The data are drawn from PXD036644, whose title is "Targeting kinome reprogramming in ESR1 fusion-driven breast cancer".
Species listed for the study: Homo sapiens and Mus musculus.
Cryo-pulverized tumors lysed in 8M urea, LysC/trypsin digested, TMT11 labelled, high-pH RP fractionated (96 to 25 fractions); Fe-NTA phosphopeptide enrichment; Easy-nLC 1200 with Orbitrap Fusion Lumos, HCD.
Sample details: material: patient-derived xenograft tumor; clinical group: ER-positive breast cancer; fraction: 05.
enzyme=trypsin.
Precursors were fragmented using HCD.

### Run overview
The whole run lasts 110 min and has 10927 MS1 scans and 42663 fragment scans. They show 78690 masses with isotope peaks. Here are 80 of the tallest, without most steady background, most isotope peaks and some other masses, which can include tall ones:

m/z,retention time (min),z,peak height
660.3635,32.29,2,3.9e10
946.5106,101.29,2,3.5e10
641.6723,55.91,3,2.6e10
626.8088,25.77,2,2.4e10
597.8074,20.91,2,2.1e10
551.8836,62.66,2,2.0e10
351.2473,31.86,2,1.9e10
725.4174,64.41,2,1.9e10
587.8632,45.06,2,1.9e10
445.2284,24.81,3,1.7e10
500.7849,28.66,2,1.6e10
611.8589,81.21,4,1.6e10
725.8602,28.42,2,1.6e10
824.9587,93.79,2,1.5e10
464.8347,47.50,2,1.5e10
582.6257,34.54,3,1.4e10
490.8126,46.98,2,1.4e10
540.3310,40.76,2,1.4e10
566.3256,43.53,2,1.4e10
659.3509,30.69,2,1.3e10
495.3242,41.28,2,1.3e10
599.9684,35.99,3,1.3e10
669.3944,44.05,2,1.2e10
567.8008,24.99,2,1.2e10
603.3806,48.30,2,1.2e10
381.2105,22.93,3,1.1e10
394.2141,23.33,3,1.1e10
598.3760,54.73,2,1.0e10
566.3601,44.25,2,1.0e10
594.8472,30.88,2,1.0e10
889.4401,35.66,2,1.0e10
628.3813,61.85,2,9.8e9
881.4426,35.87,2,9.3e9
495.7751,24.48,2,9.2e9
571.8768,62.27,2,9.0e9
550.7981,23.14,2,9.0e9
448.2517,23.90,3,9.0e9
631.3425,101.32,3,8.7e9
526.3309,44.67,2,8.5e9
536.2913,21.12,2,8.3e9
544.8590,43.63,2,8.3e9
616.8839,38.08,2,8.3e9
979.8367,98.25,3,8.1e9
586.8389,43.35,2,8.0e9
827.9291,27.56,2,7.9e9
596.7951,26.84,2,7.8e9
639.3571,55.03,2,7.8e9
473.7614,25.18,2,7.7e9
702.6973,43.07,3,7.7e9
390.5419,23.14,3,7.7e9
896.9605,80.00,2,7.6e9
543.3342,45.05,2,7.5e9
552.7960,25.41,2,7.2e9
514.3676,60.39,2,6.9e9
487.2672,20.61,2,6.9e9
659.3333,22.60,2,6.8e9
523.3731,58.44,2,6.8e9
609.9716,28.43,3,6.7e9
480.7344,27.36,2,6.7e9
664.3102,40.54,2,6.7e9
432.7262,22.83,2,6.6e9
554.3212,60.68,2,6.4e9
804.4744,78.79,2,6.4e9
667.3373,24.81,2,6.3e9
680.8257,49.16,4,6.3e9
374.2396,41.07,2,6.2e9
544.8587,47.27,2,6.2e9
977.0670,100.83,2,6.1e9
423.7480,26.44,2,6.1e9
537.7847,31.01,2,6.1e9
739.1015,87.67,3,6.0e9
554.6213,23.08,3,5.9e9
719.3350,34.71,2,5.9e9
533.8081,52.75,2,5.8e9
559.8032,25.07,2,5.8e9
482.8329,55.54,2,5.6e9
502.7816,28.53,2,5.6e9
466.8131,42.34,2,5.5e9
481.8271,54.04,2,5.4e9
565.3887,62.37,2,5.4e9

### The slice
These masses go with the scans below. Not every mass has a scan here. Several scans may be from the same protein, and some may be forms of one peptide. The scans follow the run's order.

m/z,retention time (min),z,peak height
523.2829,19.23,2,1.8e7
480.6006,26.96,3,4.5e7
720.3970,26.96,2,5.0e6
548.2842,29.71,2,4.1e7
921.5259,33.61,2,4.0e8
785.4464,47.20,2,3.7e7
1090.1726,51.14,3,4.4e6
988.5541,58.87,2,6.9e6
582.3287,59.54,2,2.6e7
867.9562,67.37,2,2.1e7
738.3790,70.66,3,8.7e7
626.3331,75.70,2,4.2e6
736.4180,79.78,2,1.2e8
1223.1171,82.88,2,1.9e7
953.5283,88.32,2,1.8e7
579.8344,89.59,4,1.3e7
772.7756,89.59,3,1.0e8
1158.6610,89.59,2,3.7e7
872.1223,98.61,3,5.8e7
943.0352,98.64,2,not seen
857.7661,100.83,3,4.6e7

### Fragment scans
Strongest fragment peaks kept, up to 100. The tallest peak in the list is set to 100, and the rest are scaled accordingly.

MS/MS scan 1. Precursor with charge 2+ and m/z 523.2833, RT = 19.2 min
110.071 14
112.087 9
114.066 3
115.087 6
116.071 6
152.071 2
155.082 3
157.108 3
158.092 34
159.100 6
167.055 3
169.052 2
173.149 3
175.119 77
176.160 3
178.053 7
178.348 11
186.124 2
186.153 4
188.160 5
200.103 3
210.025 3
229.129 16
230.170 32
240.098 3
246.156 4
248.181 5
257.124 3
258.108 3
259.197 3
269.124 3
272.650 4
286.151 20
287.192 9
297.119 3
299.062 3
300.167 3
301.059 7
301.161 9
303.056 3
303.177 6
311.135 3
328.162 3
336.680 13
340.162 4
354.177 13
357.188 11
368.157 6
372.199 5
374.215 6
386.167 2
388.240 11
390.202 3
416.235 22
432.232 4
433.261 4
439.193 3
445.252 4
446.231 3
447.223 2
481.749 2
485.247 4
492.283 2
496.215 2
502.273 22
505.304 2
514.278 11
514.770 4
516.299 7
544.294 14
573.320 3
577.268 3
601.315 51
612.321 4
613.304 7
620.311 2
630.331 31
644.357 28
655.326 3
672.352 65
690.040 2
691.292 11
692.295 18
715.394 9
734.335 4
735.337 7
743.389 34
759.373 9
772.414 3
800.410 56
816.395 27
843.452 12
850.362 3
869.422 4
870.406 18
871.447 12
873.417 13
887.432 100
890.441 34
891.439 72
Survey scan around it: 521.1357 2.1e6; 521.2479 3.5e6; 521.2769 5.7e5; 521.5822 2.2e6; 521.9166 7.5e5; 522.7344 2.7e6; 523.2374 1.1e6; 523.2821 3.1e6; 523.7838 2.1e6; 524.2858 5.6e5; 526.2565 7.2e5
Peak annotations:
175.12 → y1+
246.16 → y2+
303.18 → y3+
374.22 → y4+
445.25 → y5+
502.27 → y6+
630.33 → y7+
759.37 → y8+
287.19 → b1+
416.24 → b2+
544.29 → b3+
601.32 → b4+
672.35 → b5+
743.39 → b6+
800.41 → b7+
871.45 → b8+
157.11 → y1-H2O+
158.09 → y1-NH3+
229.13 → y2-NH3+
286.15 → y3-NH3+
357.19 → y4-NH3+
485.25 → y6-NH3+
613.30 → y7-NH3+
655.33 → b5-NH3+
259.20 → a1+
388.24 → a2+
516.30 → a3+
573.32 → a4+
644.36 → a5+
715.39 → a6+
772.41 → a7+
843.45 → a8+
514.28 → parent-H2O++
514.77 → parent-NH3++
200.10 → internal-GAA
240.10 → internal-EQ-H2O
257.12 → internal-QGA
258.11 → internal-EQ
328.16 → internal-QGAA
386.17 → internal-EQGA
112.09 → immonium R-NH3
230.17 → whole tag
What it could be: {"[+229.1629]-GEQGAAGAR": "near certain"}
Protein: N-acetylglucosamine-6-phosphate deacetylase (AMDHD2, Q9Y303)

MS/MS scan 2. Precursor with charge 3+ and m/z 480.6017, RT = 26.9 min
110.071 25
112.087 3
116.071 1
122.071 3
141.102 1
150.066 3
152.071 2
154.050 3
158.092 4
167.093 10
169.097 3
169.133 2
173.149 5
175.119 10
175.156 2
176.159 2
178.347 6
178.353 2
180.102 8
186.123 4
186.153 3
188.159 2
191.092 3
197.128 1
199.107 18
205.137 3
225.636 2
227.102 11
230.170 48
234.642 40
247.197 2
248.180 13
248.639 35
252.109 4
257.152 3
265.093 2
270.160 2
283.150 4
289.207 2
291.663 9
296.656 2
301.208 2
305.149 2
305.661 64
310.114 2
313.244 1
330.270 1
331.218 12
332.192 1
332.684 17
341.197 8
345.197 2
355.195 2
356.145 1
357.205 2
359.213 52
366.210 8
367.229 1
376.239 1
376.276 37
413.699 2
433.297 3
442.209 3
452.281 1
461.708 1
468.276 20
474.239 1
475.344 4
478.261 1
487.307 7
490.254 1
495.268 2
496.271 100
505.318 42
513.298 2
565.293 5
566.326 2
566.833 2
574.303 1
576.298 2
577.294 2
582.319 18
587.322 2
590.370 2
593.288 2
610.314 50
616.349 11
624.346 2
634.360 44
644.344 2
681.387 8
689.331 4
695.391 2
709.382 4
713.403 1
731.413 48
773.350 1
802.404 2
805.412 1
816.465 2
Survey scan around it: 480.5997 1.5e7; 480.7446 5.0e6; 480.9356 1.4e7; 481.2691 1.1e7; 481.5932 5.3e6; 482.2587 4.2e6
Peak annotations:
376.28 → y1+
505.32 → y2+
634.36 → y3+
731.41 → y4+
366.21 → y4++
359.21 → b1+
496.27 → b2+
248.64 → b2++
610.31 → b3+
305.66 → b3++
709.38 → b4+
355.20 → b4++
487.31 → y2-H2O+
616.35 → y3-H2O+
713.40 → y4-H2O+
357.21 → y4-H2O++
478.26 → b2-H2O+
593.29 → b3-NH3+
296.66 → b3-H2O++
331.22 → a1+
468.28 → a2+
582.32 → a3+
681.39 → a4+
169.13 → internal-VP-CO
197.13 → internal-VP
199.11 → internal-PE-CO
227.10 → internal-PE
252.11 → internal-HN
356.15 → internal-PEE
110.07 → immonium H
230.17 → whole tag
What it could be: {"[+229.1629]-EHNVPEEK[+229.1629]": "near certain"}
Protein: Syntaxin-binding protein 5 (STXBP5, Q5T5C0)

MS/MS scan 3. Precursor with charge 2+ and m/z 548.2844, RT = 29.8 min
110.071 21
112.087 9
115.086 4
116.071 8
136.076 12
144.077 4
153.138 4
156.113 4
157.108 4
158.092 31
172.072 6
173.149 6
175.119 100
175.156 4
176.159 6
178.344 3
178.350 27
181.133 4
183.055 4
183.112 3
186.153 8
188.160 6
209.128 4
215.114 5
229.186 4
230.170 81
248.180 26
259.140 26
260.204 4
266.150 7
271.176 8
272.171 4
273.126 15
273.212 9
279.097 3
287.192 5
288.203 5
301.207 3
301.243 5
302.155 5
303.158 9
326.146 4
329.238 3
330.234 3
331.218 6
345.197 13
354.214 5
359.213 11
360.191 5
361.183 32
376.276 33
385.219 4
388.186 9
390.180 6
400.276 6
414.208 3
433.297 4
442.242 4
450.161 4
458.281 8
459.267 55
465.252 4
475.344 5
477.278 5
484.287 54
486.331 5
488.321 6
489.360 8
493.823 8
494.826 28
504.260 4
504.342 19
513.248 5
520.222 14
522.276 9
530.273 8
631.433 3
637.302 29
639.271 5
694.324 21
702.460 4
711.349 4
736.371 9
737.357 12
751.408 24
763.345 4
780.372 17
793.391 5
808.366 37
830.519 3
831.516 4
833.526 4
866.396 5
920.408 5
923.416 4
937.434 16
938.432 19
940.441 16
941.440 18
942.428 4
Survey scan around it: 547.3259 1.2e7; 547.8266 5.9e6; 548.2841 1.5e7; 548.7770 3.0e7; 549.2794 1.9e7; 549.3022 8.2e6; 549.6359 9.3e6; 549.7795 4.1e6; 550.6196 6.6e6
Peak annotations:
175.12 → y1+
288.20 → y2+
459.27 → y4+
737.36 → y6+
359.21 → b1+
522.28 → b2+
637.30 → b3+
694.32 → b4+
808.37 → b5+
157.11 → y1-H2O+
158.09 → y1-NH3+
271.18 → y2-NH3+
385.22 → y3-NH3+
442.24 → y4-NH3+
331.22 → a1+
780.37 → a5+
450.16 → internal-YDGN
112.09 → immonium R-NH3
136.08 → immonium Y
230.17 → whole tag
What it could be: {"[+229.1629]-EYDGNIR": "near certain"}
Protein: Dual E2 ubiquitin-conjugating enzyme/E3 ubiquitin-protein ligase BIRC6 (BIRC6, Q9NR09)

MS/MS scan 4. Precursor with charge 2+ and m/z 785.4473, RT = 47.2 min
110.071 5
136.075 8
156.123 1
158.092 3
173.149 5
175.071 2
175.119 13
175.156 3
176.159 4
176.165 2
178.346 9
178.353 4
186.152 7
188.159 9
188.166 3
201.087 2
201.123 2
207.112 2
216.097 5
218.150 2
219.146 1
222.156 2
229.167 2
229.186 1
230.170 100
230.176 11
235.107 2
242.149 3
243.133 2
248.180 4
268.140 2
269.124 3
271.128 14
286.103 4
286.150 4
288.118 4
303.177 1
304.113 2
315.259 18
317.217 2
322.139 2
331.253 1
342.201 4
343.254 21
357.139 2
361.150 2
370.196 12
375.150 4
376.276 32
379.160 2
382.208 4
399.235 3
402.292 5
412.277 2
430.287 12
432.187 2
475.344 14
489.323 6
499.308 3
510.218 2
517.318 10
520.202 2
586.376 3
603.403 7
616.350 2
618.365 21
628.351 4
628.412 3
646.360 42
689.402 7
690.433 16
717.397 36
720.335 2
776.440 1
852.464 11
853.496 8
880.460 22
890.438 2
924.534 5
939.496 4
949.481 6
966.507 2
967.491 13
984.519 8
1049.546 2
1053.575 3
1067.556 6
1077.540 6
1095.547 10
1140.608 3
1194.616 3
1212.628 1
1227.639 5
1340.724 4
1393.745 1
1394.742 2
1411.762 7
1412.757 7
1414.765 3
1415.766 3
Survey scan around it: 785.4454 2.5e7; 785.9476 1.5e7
Peak annotations:
376.28 → y1+
475.34 → y2+
603.40 → y3+
690.43 → y4+
853.50 → y5+
924.53 → y6+
1053.58 → y7+
1140.61 → y8+
1227.64 → y9+
343.25 → b1+
430.29 → b2+
517.32 → b3+
646.36 → b4+
717.40 → b5+
880.46 → b6+
967.49 → b7+
1095.55 → b8+
1194.62 → b9+
586.38 → y3-NH3+
412.28 → b2-H2O+
499.31 → b3-H2O+
628.35 → b4-H2O+
949.48 → b7-H2O+
1077.54 → b8-H2O+
315.26 → a1+
402.29 → a2+
489.32 → a3+
618.37 → a4+
689.40 → a5+
852.46 → a6+
939.50 → a7+
1067.56 → a8+
776.44 → parent-H2O++
175.07 → internal-SS
201.09 → internal-EA
207.11 → internal-AY-CO
216.10 → internal-SQ
235.11 → internal-AY
286.10 → internal-SSE-H2O
288.12 → internal-SEA
304.11 → internal-SSE
322.14 → internal-AYS
361.15 → internal-YSQ-H2O
375.15 → internal-SSEA
379.16 → internal-YSQ
136.08 → immonium Y
230.17 → whole tag
What it could be: {"[+229.1629]-LSSEAYSQVK[+229.1629]": "near certain"}
Protein: RNA cytosine C(5)-methyltransferase NSUN2 (Nsun2, Q1HFZ0, Mus musculus)

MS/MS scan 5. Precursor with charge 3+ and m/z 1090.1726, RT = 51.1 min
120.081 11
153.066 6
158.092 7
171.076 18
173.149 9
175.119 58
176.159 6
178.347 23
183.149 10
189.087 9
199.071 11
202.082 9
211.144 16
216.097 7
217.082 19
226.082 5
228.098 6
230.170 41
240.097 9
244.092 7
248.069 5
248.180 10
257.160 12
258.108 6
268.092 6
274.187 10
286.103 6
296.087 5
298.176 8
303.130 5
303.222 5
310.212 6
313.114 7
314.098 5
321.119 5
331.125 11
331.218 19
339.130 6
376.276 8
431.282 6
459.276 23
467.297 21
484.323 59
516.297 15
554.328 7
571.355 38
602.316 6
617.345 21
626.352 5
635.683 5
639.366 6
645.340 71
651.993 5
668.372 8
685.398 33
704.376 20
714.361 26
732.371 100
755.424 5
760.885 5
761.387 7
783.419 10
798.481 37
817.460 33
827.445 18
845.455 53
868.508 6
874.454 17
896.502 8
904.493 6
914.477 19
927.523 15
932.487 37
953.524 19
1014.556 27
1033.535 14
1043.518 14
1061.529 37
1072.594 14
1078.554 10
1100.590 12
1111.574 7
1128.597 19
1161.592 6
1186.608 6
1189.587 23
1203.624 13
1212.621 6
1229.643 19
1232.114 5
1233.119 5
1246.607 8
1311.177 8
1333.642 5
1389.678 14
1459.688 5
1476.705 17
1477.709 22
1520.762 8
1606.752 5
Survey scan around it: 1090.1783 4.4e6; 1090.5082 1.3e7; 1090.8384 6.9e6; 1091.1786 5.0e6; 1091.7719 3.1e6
Peak annotations:
175.12 → y1+
274.19 → y2+
484.32 → y4+
571.36 → y5+
685.40 → y6+
798.48 → y7+
927.52 → y8+
1014.56 → y9+
1128.60 → y10+
1229.64 → y11+
1389.68 → y12+
1476.71 → y13+
331.22 → b1+
459.28 → b2+
516.30 → b3+
645.34 → b4+
732.37 → b5+
845.46 → b6+
932.49 → b7+
1061.53 → b8+
1189.59 → b9+
1246.61 → b10+
1333.64 → b11+
158.09 → y1-NH3+
257.16 → y2-NH3+
467.30 → y4-NH3+
554.33 → y5-NH3+
668.37 → y6-NH3+
1111.57 → y10-NH3+
1212.62 → y11-NH3+
1459.69 → y13-NH3+
714.36 → b5-H2O+
827.45 → b6-H2O+
914.48 → b7-H2O+
1043.52 → b8-H2O+
303.22 → a1+
431.28 → a2+
617.35 → a4+
704.38 → a5+
817.46 → a6+
904.49 → a7+
1033.54 → a8+
1161.59 → a9+
171.08 → internal-ST-H2O
183.15 → internal-PL-CO
189.09 → internal-ST
199.07 → internal-ES-H2O
202.08 → internal-NS
211.14 → internal-PL
216.10 → internal-TN
217.08 → internal-ES
226.08 → internal-NE-H2O
240.10 → internal-EQ-H2O
244.09 → internal-NE
248.07 → internal-SC[+57.0215]
258.11 → internal-EQ
298.18 → internal-SPL
303.13 → internal-TNS
310.21 → internal-PLV
313.11 → internal-TDN-H2O
331.13 → internal-TDN
230.17 → whole tag
1477.71 → y13+ 13C
What it could be: {"[+229.1629]-TQGESISEQGSTDNESC[+57.0215]TNSELNSPLVR": "near certain"}
Protein: Dual E2 ubiquitin-conjugating enzyme/E3 ubiquitin-protein ligase BIRC6 (BIRC6, Q9NR09)

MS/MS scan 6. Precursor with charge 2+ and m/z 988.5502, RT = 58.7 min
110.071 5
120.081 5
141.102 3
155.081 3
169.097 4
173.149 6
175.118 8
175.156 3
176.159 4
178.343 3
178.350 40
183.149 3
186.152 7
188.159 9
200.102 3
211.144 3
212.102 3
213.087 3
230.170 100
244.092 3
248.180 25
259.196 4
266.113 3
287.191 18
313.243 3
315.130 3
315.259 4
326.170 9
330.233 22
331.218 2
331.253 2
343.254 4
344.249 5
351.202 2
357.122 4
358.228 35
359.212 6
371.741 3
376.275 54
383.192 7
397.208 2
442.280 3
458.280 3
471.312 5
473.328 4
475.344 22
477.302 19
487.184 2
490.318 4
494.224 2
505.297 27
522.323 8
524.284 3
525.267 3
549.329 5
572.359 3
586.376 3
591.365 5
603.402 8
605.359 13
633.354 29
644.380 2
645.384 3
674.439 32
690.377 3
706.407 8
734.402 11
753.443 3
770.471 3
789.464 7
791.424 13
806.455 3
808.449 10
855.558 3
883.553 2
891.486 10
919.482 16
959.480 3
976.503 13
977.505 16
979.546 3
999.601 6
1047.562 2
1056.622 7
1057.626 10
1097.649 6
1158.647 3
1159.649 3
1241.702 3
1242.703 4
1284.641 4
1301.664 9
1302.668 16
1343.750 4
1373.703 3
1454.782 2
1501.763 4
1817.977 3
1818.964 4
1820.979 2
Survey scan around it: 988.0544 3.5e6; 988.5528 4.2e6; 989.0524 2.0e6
Peak annotations:
376.28 → y1+
475.34 → y2+
603.40 → y3+
674.44 → y4+
789.46 → y5+
999.60 → y7+
1056.62 → y8+
1241.70 → y10+
287.19 → b1+
358.23 → b2+
505.30 → b3+
633.35 → b4+
734.40 → b5+
791.42 → b6+
919.48 → b7+
976.50 → b8+
1301.66 → b11+
586.38 → y3-NH3+
959.48 → b8-NH3+
1284.64 → b11-NH3+
259.20 → a1+
330.23 → a2+
477.30 → a3+
605.36 → a4+
706.41 → a5+
891.49 → a7+
979.55 → parent-NH3++
155.08 → internal-GP
183.15 → internal-PL-CO
200.10 → internal-AQ
211.14 → internal-PL
315.13 → internal-DAQ
326.17 → internal-PLD
383.19 → internal-GPLD
397.21 → internal-PLDA
525.27 → internal-PLDAQ
120.08 → immonium F
230.17 → whole tag
977.51 → b8+ 13C
1057.63 → y8+ 13C
1242.70 → y10+ 13C
1302.67 → b11+ 13C
What it could be: {"[+229.1629]-GAFQTGQGPLDAQVK[+229.1629] selected as M+1": "very likely"}
Protein: Dual E2 ubiquitin-conjugating enzyme/E3 ubiquitin-protein ligase BIRC6 (BIRC6, Q9NR09)

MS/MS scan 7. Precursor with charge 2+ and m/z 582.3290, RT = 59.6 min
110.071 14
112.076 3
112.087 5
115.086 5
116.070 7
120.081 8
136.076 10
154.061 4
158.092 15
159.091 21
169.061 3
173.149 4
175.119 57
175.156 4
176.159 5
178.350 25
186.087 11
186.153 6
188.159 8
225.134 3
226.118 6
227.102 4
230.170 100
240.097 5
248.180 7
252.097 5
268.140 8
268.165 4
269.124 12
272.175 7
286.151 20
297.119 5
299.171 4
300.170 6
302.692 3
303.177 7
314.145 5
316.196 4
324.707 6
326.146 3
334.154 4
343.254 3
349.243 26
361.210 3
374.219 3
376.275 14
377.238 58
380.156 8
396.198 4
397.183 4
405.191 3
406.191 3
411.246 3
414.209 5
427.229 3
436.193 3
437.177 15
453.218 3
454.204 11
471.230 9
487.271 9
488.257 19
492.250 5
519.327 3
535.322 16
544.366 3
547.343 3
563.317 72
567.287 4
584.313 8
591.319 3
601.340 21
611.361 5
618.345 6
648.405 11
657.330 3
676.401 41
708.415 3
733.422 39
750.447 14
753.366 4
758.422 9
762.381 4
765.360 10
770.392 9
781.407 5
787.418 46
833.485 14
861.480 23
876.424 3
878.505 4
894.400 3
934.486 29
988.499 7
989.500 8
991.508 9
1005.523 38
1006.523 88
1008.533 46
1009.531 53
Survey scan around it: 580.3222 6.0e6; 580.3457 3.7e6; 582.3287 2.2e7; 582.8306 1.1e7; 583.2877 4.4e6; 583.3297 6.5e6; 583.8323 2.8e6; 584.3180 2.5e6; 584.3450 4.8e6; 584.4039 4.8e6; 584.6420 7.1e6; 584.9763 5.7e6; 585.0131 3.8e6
Peak annotations:
175.12 → y1+
303.18 → y2+
488.26 → y4+
601.34 → y5+
787.42 → y6+
377.24 → b1+
563.32 → b2+
676.40 → b3+
733.42 → b4+
861.48 → b5+
158.09 → y1-NH3+
286.15 → y2-NH3+
414.21 → y3-NH3+
471.23 → y4-NH3+
584.31 → y5-NH3+
770.39 → y6-NH3+
349.24 → a1+
535.32 → a2+
648.41 → a3+
833.49 → a5+
299.17 → internal-LGQ
314.15 → internal-GQQ
427.23 → internal-LGQQ
112.09 → immonium R-NH3
120.08 → immonium F
159.09 → immonium W
230.17 → whole tag
What it could be: {"[+229.1629]-FWLGQQR": "near certain"}
Protein: Mediator of RNA polymerase II transcription subunit 14 (MED14, O60244)

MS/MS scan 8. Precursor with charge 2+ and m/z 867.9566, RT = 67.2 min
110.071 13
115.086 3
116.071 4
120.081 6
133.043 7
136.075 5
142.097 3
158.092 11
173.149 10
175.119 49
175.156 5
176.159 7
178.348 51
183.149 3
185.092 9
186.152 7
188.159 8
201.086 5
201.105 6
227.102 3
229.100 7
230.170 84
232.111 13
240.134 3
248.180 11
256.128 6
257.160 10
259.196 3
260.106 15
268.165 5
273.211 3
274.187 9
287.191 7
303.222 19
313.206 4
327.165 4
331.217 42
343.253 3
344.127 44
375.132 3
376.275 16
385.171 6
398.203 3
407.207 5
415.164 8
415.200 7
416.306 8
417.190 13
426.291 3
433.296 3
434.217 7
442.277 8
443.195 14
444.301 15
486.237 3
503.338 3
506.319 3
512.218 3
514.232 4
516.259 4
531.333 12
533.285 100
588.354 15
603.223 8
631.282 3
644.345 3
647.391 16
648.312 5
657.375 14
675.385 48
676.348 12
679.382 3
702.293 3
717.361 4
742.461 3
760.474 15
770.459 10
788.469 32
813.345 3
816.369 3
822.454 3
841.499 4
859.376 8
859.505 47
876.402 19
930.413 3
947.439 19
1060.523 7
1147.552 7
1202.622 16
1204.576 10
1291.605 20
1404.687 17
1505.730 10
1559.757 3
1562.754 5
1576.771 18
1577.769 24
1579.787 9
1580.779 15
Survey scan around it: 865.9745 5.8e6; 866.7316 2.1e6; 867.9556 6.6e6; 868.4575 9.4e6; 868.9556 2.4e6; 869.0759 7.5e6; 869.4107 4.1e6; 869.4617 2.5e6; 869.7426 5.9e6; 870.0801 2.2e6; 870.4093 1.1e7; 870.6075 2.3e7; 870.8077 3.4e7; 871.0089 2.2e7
Peak annotations:
175.12 → y1+
274.19 → y2+
434.22 → y3+
533.29 → y4+
648.31 → y5+
876.40 → y7+
947.44 → y8+
1060.52 → y9+
1147.55 → y10+
1204.58 → y11+
1291.61 → y12+
1404.69 → y13+
331.22 → b1+
444.30 → b2+
531.33 → b3+
588.35 → b4+
675.39 → b5+
788.47 → b6+
859.51 → b7+
1202.62 → b10+
158.09 → y1-NH3+
257.16 → y2-NH3+
417.19 → y3-NH3+
516.26 → y4-NH3+
631.28 → y5-NH3+
859.38 → y7-NH3+
930.41 → y8-NH3+
426.29 → b2-H2O+
657.38 → b5-H2O+
770.46 → b6-H2O+
841.50 → b7-H2O+
303.22 → a1+
416.31 → a2+
503.34 → a3+
647.39 → a5+
760.47 → a6+
201.11 → internal-PM-CO
229.10 → internal-PM
232.11 → internal-VC[+57.0215]-CO
260.11 → internal-VC[+57.0215]
344.13 → internal-PMD
375.13 → internal-DVC[+57.0215]
415.16 → internal-APMD
443.20 → internal-PMDV
603.22 → internal-PMDVC[+57.0215]
702.29 → internal-PMDVC[+57.0215]V
133.04 → immonium C(cam)
230.17 → whole tag
What it could be: {"[+229.1629]-TLSGSIAPMDVC[+57.0215]VR": "near certain"}
Protein: N-acetylglucosamine-6-phosphate deacetylase (AMDHD2, Q9Y303)

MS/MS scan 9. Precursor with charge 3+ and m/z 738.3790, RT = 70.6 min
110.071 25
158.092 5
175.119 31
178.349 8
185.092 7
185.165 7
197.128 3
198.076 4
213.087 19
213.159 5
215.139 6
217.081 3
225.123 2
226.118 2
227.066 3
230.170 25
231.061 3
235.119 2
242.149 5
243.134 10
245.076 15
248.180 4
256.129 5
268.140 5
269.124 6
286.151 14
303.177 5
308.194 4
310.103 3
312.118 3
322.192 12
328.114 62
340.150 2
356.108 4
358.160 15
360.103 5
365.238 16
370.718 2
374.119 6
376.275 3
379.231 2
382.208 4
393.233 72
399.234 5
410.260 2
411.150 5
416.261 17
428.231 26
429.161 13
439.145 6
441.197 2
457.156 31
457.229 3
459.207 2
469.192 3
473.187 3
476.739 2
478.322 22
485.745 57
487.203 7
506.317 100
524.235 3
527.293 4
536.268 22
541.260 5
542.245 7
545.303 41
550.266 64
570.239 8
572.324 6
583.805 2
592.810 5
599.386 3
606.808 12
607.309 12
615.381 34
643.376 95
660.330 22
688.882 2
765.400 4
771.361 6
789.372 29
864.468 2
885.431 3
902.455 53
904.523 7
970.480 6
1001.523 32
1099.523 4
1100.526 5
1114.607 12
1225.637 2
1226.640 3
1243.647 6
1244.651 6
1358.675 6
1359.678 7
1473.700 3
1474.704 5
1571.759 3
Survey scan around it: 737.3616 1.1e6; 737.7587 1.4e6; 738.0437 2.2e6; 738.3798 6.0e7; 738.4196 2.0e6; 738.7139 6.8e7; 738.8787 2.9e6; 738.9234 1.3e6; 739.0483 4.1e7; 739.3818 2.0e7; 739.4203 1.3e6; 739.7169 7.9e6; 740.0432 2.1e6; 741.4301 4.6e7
Peak annotations:
175.12 → y1+
303.18 → y2+
416.26 → y3+
545.30 → y4+
660.33 → y5+
789.37 → y6+
902.46 → y7+
1001.52 → y8+
1114.61 → y9+
1243.65 → y10+
1358.68 → y11+
1473.70 → y12+
393.23 → b1+
506.32 → b2+
643.38 → b3+
322.19 → b3++
370.72 → b4++
428.23 → b5++
970.48 → b6+
485.75 → b6++
1099.52 → b7+
550.27 → b7++
606.81 → b8++
158.09 → y1-NH3+
286.15 → y2-NH3+
399.23 → y3-NH3+
527.29 → y4-H2O+
771.36 → y6-H2O+
885.43 → y7-NH3+
1225.64 → y10-H2O+
476.74 → b6-H2O++
541.26 → b7-H2O++
365.24 → a1+
478.32 → a2+
615.38 → a3+
185.09 → internal-PD-CO
185.17 → internal-LV-CO
213.09 → internal-PD
213.16 → internal-LV
215.14 → internal-EL-CO
217.08 → internal-DE-CO
225.12 → internal-EL-H2O
227.07 → internal-DE-H2O
231.06 → internal-DD
235.12 → internal-HP
242.15 → internal-LQ
243.13 → internal-EL
245.08 → internal-DE
328.11 → internal-PDD
340.15 → internal-DEL-H2O
356.11 → internal-EDE-H2O
358.16 → internal-DEL
360.10 → internal-DDE
374.12 → internal-EDE
457.16 → internal-PDDE
457.23 → internal-DELV
473.19 → internal-DDEL
487.20 → internal-LEDE
570.24 → internal-PDDEL
110.07 → immonium H
230.17 → whole tag
607.31 → b8++ 13C
1100.53 → b7+ 13C
1226.64 → y10-H2O+ 13C
1244.65 → y10+ 13C
1359.68 → y11+ 13C
1474.70 → y12+ 13C
What it could be: {"[+229.1629]-YIHPDDELVLEDELQR": "near certain"}
Protein: DNA polymerase delta subunit 2 (POLD2, P49005)

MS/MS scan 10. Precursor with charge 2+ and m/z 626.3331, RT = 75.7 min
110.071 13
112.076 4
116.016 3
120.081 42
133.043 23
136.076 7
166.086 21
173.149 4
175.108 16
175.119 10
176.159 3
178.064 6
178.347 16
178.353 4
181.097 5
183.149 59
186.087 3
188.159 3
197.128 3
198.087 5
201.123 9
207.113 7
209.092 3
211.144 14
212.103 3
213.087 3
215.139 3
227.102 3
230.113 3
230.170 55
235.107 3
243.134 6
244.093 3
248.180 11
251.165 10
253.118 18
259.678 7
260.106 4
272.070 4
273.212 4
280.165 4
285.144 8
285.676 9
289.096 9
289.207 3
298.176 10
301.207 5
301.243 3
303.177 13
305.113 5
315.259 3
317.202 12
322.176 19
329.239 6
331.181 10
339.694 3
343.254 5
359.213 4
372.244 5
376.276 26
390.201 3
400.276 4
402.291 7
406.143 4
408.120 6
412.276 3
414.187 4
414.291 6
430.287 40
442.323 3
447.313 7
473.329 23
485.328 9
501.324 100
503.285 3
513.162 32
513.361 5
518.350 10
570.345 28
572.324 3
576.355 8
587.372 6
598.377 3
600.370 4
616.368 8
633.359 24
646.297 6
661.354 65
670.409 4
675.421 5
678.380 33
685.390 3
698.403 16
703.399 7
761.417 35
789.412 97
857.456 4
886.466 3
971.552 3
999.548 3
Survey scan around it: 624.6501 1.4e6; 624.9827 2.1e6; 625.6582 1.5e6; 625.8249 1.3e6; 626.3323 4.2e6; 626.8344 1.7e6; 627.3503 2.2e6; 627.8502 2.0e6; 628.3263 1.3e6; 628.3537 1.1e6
Peak annotations:
166.09 → y1+
253.12 → y2+
317.20 → b1+
430.29 → b2+
501.32 → b3+
661.35 → b4+
789.41 → b5+
886.47 → b6+
999.55 → b7+
235.11 → y2-H2O+
412.28 → b2-H2O+
289.21 → a1+
402.29 → a2+
473.33 → a3+
633.36 → a4+
761.42 → a5+
971.55 → a7+
280.17 → internal-PIS-H2O
298.18 → internal-PIS
120.08 → immonium F
133.04 → immonium C(cam)
230.17 → whole tag
What it could be: {"[+229.1629]-SLAC[+57.0215]QPISF": "near certain"}
Protein: DNA polymerase delta subunit 2 (POLD2, P49005)

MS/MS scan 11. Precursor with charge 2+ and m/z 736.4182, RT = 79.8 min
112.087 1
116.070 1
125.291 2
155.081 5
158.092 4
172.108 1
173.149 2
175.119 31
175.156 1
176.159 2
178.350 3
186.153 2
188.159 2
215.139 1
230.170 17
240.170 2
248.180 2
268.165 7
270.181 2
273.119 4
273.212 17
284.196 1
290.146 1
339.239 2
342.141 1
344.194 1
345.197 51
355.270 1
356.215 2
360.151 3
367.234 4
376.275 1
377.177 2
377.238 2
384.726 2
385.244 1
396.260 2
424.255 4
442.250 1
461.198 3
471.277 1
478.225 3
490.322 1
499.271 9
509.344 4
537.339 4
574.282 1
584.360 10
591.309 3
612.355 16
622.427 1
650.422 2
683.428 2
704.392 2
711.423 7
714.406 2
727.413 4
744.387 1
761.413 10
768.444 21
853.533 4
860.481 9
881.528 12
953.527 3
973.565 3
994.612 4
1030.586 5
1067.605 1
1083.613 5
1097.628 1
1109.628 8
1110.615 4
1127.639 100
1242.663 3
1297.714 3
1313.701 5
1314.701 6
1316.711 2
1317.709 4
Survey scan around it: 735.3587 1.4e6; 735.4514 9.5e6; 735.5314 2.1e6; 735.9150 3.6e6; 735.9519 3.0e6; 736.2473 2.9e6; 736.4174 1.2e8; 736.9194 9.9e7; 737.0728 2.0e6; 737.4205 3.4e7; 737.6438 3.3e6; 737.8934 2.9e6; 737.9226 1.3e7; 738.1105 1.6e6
Peak annotations:
175.12 → y1+
290.15 → y2+
377.18 → y3+
478.23 → y4+
591.31 → y5+
704.39 → y6+
761.41 → y7+
860.48 → y8+
973.57 → y9+
1030.59 → y10+
1127.64 → y11+
345.20 → b1+
442.25 → b2+
499.27 → b3+
612.36 → b4+
711.42 → b5+
768.44 → b6+
881.53 → b7+
994.61 → b8+
1297.71 → b11+
158.09 → y1-NH3+
273.12 → y2-NH3+
360.15 → y3-NH3+
461.20 → y4-NH3+
574.28 → y5-NH3+
744.39 → y7-NH3+
1109.63 → y11-H2O+
1110.62 → y11-NH3+
471.28 → a3+
584.36 → a4+
683.43 → a5+
853.53 → a7+
727.41 → parent-H2O++
155.08 → internal-PG
215.14 → internal-LT
268.17 → internal-PGI
270.18 → internal-GIV
284.20 → internal-GLL
367.23 → internal-PGIV
385.24 → internal-GLLT
424.26 → internal-PGIVG
537.34 → internal-PGIVGL
112.09 → immonium R-NH3
230.17 → whole tag
What it could be: {"[+229.1629]-DPGIVGLLTSDR": "near certain"}
Protein: N-acetylglucosamine-6-phosphate deacetylase (AMDHD2, Q9Y303)

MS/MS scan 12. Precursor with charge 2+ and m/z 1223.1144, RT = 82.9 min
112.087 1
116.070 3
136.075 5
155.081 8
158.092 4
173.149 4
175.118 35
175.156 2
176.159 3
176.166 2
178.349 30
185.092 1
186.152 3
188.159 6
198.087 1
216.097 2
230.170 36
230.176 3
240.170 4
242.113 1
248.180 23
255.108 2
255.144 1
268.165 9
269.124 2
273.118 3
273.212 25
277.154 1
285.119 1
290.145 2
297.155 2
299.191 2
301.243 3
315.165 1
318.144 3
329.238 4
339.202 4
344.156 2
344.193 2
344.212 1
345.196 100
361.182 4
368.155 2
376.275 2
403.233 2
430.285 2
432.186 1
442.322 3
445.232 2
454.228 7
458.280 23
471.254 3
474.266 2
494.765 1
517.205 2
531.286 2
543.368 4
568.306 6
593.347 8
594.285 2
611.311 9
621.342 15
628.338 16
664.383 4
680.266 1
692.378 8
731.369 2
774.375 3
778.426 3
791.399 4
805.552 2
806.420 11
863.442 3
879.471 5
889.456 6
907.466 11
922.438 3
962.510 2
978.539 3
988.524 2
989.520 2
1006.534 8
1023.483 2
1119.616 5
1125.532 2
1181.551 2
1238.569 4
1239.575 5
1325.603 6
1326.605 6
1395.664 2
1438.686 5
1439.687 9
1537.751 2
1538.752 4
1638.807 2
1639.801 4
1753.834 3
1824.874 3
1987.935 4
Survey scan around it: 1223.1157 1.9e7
Peak annotations: none
What it could be: not identified

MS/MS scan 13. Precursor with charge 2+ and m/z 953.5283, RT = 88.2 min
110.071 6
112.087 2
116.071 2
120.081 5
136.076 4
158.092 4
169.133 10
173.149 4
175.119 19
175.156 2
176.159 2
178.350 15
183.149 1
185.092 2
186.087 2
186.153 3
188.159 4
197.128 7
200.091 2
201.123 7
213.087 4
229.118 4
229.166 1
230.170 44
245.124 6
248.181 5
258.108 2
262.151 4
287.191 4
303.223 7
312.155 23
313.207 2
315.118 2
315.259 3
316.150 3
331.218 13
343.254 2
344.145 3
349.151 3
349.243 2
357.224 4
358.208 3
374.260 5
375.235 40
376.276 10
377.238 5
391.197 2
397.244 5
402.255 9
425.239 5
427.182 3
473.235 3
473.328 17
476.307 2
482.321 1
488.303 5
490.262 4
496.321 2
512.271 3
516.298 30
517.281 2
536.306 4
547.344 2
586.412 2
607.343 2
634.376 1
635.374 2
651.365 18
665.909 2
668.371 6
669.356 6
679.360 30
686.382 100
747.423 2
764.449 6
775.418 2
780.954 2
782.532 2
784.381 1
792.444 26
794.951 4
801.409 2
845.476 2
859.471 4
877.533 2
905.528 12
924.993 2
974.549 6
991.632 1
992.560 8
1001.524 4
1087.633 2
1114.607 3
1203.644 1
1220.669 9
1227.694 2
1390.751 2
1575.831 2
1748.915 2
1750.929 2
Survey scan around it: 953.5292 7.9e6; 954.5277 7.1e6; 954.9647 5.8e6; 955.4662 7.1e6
Peak annotations:
175.12 → y1+
262.15 → y2+
375.24 → y3+
490.26 → y4+
686.38 → y6+
801.41 → y7+
1001.52 → y9+
1114.61 → y10+
1227.69 → y11+
1390.75 → y12+
1575.83 → y14+
331.22 → b1+
402.26 → b2+
516.30 → b3+
679.36 → b4+
792.44 → b5+
905.53 → b6+
992.56 → b7+
1220.67 → b9+
158.09 → y1-NH3+
245.12 → y2-NH3+
357.22 → y3-H2O+
358.21 → y3-NH3+
473.24 → y4-NH3+
668.37 → y6-H2O+
669.36 → y6-NH3+
784.38 → y7-NH3+
775.42 → b5-NH3+
974.55 → b7-H2O+
1087.63 → b8-H2O+
1203.64 → b9-NH3+
303.22 → a1+
374.26 → a2+
488.30 → a3+
651.37 → a4+
764.45 → a5+
877.53 → a6+
169.13 → internal-PV-CO
185.09 → internal-DP-CO
186.09 → internal-AN
197.13 → internal-PV
201.12 → internal-IS
213.09 → internal-DP
229.12 → internal-ID
312.16 → internal-DPV
316.15 → internal-SID
349.15 → internal-ANY
391.20 → internal-NYL
425.24 → internal-IDPV
427.18 → internal-DPVD
512.27 → internal-PVDLS
112.09 → immonium R-NH3
136.08 → immonium Y
230.17 → whole tag
What it could be: {"[+229.1629]-TANYLISIDPVDLSR": "near certain"}
Protein: Tubby-related protein 3 (TULP3, O75386)

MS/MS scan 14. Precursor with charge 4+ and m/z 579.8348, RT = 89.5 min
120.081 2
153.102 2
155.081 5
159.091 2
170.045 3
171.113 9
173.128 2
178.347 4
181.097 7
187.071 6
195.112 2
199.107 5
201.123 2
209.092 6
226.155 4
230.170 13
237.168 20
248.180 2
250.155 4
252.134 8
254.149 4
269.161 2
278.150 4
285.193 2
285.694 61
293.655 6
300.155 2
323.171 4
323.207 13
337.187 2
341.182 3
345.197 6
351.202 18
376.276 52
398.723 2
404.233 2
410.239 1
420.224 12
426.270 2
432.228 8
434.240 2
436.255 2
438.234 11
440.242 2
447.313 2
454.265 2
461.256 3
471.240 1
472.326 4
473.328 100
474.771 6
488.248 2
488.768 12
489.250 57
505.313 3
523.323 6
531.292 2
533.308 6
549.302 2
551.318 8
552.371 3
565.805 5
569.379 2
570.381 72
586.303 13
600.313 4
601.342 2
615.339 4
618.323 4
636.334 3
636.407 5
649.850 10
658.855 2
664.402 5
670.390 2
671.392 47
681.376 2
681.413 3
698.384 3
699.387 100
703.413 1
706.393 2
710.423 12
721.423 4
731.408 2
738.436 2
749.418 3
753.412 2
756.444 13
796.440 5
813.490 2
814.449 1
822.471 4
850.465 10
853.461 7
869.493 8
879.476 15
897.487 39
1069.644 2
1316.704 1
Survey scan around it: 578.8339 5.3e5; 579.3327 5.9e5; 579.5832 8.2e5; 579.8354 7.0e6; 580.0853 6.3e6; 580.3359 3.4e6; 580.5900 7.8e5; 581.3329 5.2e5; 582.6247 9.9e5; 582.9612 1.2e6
Peak annotations:
376.28 → y1+
473.33 → y2+
237.17 → y2++
570.38 → y3+
285.69 → y3++
756.44 → y5+
1069.64 → y8+
710.42 → y12++
345.20 → b1+
432.23 → b2+
489.25 → b3+
586.30 → b4+
699.39 → b5+
796.44 → b6+
897.49 → b7+
552.37 → y3-H2O+
681.41 → y4-H2O+
738.44 → y5-H2O+
471.24 → b3-H2O+
681.38 → b5-H2O+
879.48 → b7-H2O+
1316.70 → b12-H2O+
404.23 → a2+
461.26 → a3+
671.39 → a5+
869.49 → a7+
155.08 → internal-GP
171.11 → internal-LG
173.13 → internal-SL-CO
181.10 → internal-PT-H2O
187.07 → internal-GE
195.11 → internal-PP
199.11 → internal-PT
201.12 → internal-SL
252.13 → internal-PPG
254.15 → internal-PGV
300.16 → internal-LGE
341.18 → internal-PGVS
351.20 → internal-PPGV
438.23 → internal-PPGVS
454.27 → internal-PGVSL
549.30 → internal-PTPPGV
551.32 → internal-PPGVSL
230.17 → whole tag
What it could be: {"[+229.1629]-DSGPLPTPPGVSLLGEPPK[+229.1629]": "near certain"}
Protein: Isoform 2 of Ribonucleoprotein PTB-binding 1 (RAVER1, Q8IY67-2) (or a close relative)

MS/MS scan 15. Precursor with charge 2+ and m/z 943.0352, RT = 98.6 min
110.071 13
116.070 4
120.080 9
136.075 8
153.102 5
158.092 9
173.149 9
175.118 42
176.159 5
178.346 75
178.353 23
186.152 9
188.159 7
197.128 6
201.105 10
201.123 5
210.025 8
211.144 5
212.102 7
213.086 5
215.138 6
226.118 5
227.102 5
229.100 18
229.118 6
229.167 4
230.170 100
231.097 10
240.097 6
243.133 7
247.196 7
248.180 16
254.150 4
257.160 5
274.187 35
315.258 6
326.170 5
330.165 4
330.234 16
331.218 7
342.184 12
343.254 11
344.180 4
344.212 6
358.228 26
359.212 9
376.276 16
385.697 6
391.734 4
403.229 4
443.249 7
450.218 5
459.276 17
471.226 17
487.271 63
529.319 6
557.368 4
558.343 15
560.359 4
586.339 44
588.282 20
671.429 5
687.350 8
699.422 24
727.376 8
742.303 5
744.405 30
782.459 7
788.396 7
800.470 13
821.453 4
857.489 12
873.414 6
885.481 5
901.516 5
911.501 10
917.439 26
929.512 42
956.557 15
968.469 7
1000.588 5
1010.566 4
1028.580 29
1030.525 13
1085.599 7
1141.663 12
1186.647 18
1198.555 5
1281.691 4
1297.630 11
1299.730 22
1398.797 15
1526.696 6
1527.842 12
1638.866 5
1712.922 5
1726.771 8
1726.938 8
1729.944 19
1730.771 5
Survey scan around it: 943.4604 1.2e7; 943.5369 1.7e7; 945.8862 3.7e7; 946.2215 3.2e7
Peak annotations:
175.12 → y1+
274.19 → y2+
403.23 → y3+
744.41 → y6+
857.49 → y7+
956.56 → y8+
1085.60 → y9+
1186.65 → y10+
1299.73 → y11+
1398.80 → y12+
1527.84 → y13+
358.23 → b1+
487.27 → b2+
586.34 → b3+
699.42 → b4+
800.47 → b5+
929.51 → b6+
1028.58 → b7+
1141.66 → b8+
158.09 → y1-NH3+
257.16 → y2-NH3+
727.38 → y6-NH3+
782.46 → b5-H2O+
911.50 → b6-H2O+
1010.57 → b7-H2O+
330.23 → a1+
459.28 → a2+
558.34 → a3+
671.43 → a4+
901.52 → a6+
1000.59 → a7+
197.13 → internal-IT-H2O
201.11 → internal-PM-CO
201.12 → internal-EV-CO
211.14 → internal-IP
213.09 → internal-TE-H2O
215.14 → internal-IT
229.10 → internal-PM
229.12 → internal-EV
231.10 → internal-TE
243.13 → internal-LE
326.17 → internal-ITE-H2O
330.17 → internal-TEV
342.18 → internal-IPM
344.18 → internal-ITE
443.25 → internal-EVIT
471.23 → internal-PMLE
230.17 → whole tag
What it could be: {"[+229.1629]-QEVITEVIPMLEVR": "likely", "[+229.1629]-QEVLTEVIPMLEVR": "long shot"}
Mass alone cannot separate the I and L versions.
Protein: Syntaxin-binding protein 5 (STXBP5, Q5T5C0)

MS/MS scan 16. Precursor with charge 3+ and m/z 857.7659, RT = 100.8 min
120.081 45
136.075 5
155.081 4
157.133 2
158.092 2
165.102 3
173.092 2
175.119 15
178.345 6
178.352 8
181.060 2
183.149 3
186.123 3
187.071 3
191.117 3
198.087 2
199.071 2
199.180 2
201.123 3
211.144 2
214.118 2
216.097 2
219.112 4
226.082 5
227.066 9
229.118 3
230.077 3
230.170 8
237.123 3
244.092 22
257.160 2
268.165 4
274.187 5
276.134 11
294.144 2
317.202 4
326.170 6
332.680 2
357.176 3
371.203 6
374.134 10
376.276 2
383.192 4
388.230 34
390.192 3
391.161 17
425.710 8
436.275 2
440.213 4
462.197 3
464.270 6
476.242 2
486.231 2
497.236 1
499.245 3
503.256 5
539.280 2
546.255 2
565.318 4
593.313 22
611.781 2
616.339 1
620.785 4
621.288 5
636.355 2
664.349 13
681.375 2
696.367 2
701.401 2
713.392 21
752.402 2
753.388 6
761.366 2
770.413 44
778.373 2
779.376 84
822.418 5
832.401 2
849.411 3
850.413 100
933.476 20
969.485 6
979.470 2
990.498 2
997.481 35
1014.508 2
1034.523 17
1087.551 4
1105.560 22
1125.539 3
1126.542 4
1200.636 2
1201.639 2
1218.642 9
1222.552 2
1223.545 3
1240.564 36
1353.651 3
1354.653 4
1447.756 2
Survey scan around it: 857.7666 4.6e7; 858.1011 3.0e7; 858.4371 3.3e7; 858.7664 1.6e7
Peak annotations:
175.12 → y1+
274.19 → y2+
388.23 → y3+
503.26 → y4+
616.34 → y5+
713.39 → y6+
770.41 → y7+
933.48 → y8+
1034.52 → y9+
1105.56 → y10+
1218.64 → y11+
317.20 → b1+
464.27 → b2+
593.31 → b3+
664.35 → b4+
779.38 → b5+
850.41 → b6+
997.48 → b7+
1125.54 → b8+
1240.56 → b9+
1353.65 → b10+
158.09 → y1-NH3+
257.16 → y2-NH3+
371.20 → y3-NH3+
486.23 → y4-NH3+
696.37 → y6-NH3+
752.40 → y7-H2O+
753.39 → y7-NH3+
1087.55 → y10-H2O+
1200.64 → y11-H2O+
761.37 → b5-H2O+
832.40 → b6-H2O+
979.47 → b7-H2O+
1222.55 → b9-H2O+
1223.55 → b9-NH3+
436.28 → a2+
565.32 → a3+
636.36 → a4+
822.42 → a6+
969.49 → a7+
155.08 → internal-GP
173.09 → internal-AT
183.15 → internal-PL-CO
186.12 → internal-NV-CO
187.07 → internal-AD
191.12 → internal-AF-CO
201.12 → internal-DL-CO
211.14 → internal-PL
214.12 → internal-NV
216.10 → internal-QD-CO
219.11 → internal-AF
229.12 → internal-DL
230.08 → internal-DN
244.09 → internal-QD
268.17 → internal-GPL
276.13 → internal-FQ
326.17 → internal-PLD
357.18 → internal-QDL
383.19 → internal-GPLD
391.16 → internal-FQD
440.21 → internal-PLDN
462.20 → internal-DAFQ
539.28 → internal-PLDNV
120.08 → immonium F
136.08 → immonium Y
230.17 → whole tag
1126.54 → b8+ 13C
1201.64 → y11-H2O+ 13C
1354.65 → b10+ 13C
What it could be: {"[+229.1629]-SFEADAFQDLLATYGPLDNVR": "near certain"}
Protein: N-acetylglucosamine-6-phosphate deacetylase (AMDHD2, Q9Y303)

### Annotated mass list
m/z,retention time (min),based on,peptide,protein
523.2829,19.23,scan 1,[+229.1629]-GEQGAAGAR,AMDHD2
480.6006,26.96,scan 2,[+229.1629]-EHNVPEEK[+229.1629],STXBP5
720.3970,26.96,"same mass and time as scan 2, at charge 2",[+229.1629]-EHNVPEEK[+229.1629],STXBP5
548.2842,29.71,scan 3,[+229.1629]-EYDGNIR,BIRC6
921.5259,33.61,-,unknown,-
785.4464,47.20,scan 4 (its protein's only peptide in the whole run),[+229.1629]-LSSEAYSQVK[+229.1629],Nsun2 (rests on one peptide)
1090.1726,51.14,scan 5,[+229.1629]-TQGESISEQGSTDNESC[+57.0215]TNSELNSPLVR,BIRC6
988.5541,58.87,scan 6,[+229.1629]-GAFQTGQGPLDAQVK[+229.1629] selected as M+1,BIRC6
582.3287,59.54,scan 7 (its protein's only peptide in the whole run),[+229.1629]-FWLGQQR,MED14 (rests on one peptide)
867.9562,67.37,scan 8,[+229.1629]-TLSGSIAPMDVC[+57.0215]VR,AMDHD2
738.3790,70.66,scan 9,[+229.1629]-YIHPDDELVLEDELQR,POLD2
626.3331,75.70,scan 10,[+229.1629]-SLAC[+57.0215]QPISF,POLD2
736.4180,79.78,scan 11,[+229.1629]-DPGIVGLLTSDR,AMDHD2
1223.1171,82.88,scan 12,unknown,-
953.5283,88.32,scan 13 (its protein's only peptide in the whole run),[+229.1629]-TANYLISIDPVDLSR,TULP3 (rests on one peptide)
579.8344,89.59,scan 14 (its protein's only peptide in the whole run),[+229.1629]-DSGPLPTPPGVSLLGEPPK[+229.1629],RAVER1 (or a close relative) (rests on one peptide)
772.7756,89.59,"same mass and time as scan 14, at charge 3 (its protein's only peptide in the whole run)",[+229.1629]-DSGPLPTPPGVSLLGEPPK[+229.1629],RAVER1 (or a close relative) (rests on one peptide)
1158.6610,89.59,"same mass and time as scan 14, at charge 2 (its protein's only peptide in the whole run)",[+229.1629]-DSGPLPTPPGVSLLGEPPK[+229.1629],RAVER1 (or a close relative) (rests on one peptide)
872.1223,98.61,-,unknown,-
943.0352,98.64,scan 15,[+229.1629]-QEVITEVIPMLEVR (I or L uncertain),STXBP5
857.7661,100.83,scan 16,[+229.1629]-SFEADAFQDLLATYGPLDNVR,AMDHD2

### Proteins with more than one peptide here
- Scans 1, 8, 11 and 16: 4 peptides of N-acetylglucosamine-6-phosphate deacetylase (AMDHD2, Q9Y303). These scans cover residues 3-11, 162-182, 244-255 and 327-340 of its 409 residues.
- Scans 2 and 15: 2 peptides of Syntaxin-binding protein 5 (STXBP5, Q5T5C0). These scans cover residues 533-546 and 880-887 of its 1151 residues.
- Scans 3, 5 and 6: 3 peptides of Dual E2 ubiquitin-conjugating enzyme/E3 ubiquitin-protein ligase BIRC6 (BIRC6, Q9NR09). These scans cover residues 597-624, 2824-2838 and 4726-4732 of its 4857 residues.
- Scans 9 and 10: 2 peptides of DNA polymerase delta subunit 2 (POLD2, P49005). These scans cover residues 126-141 and 444-452 of its 469 residues.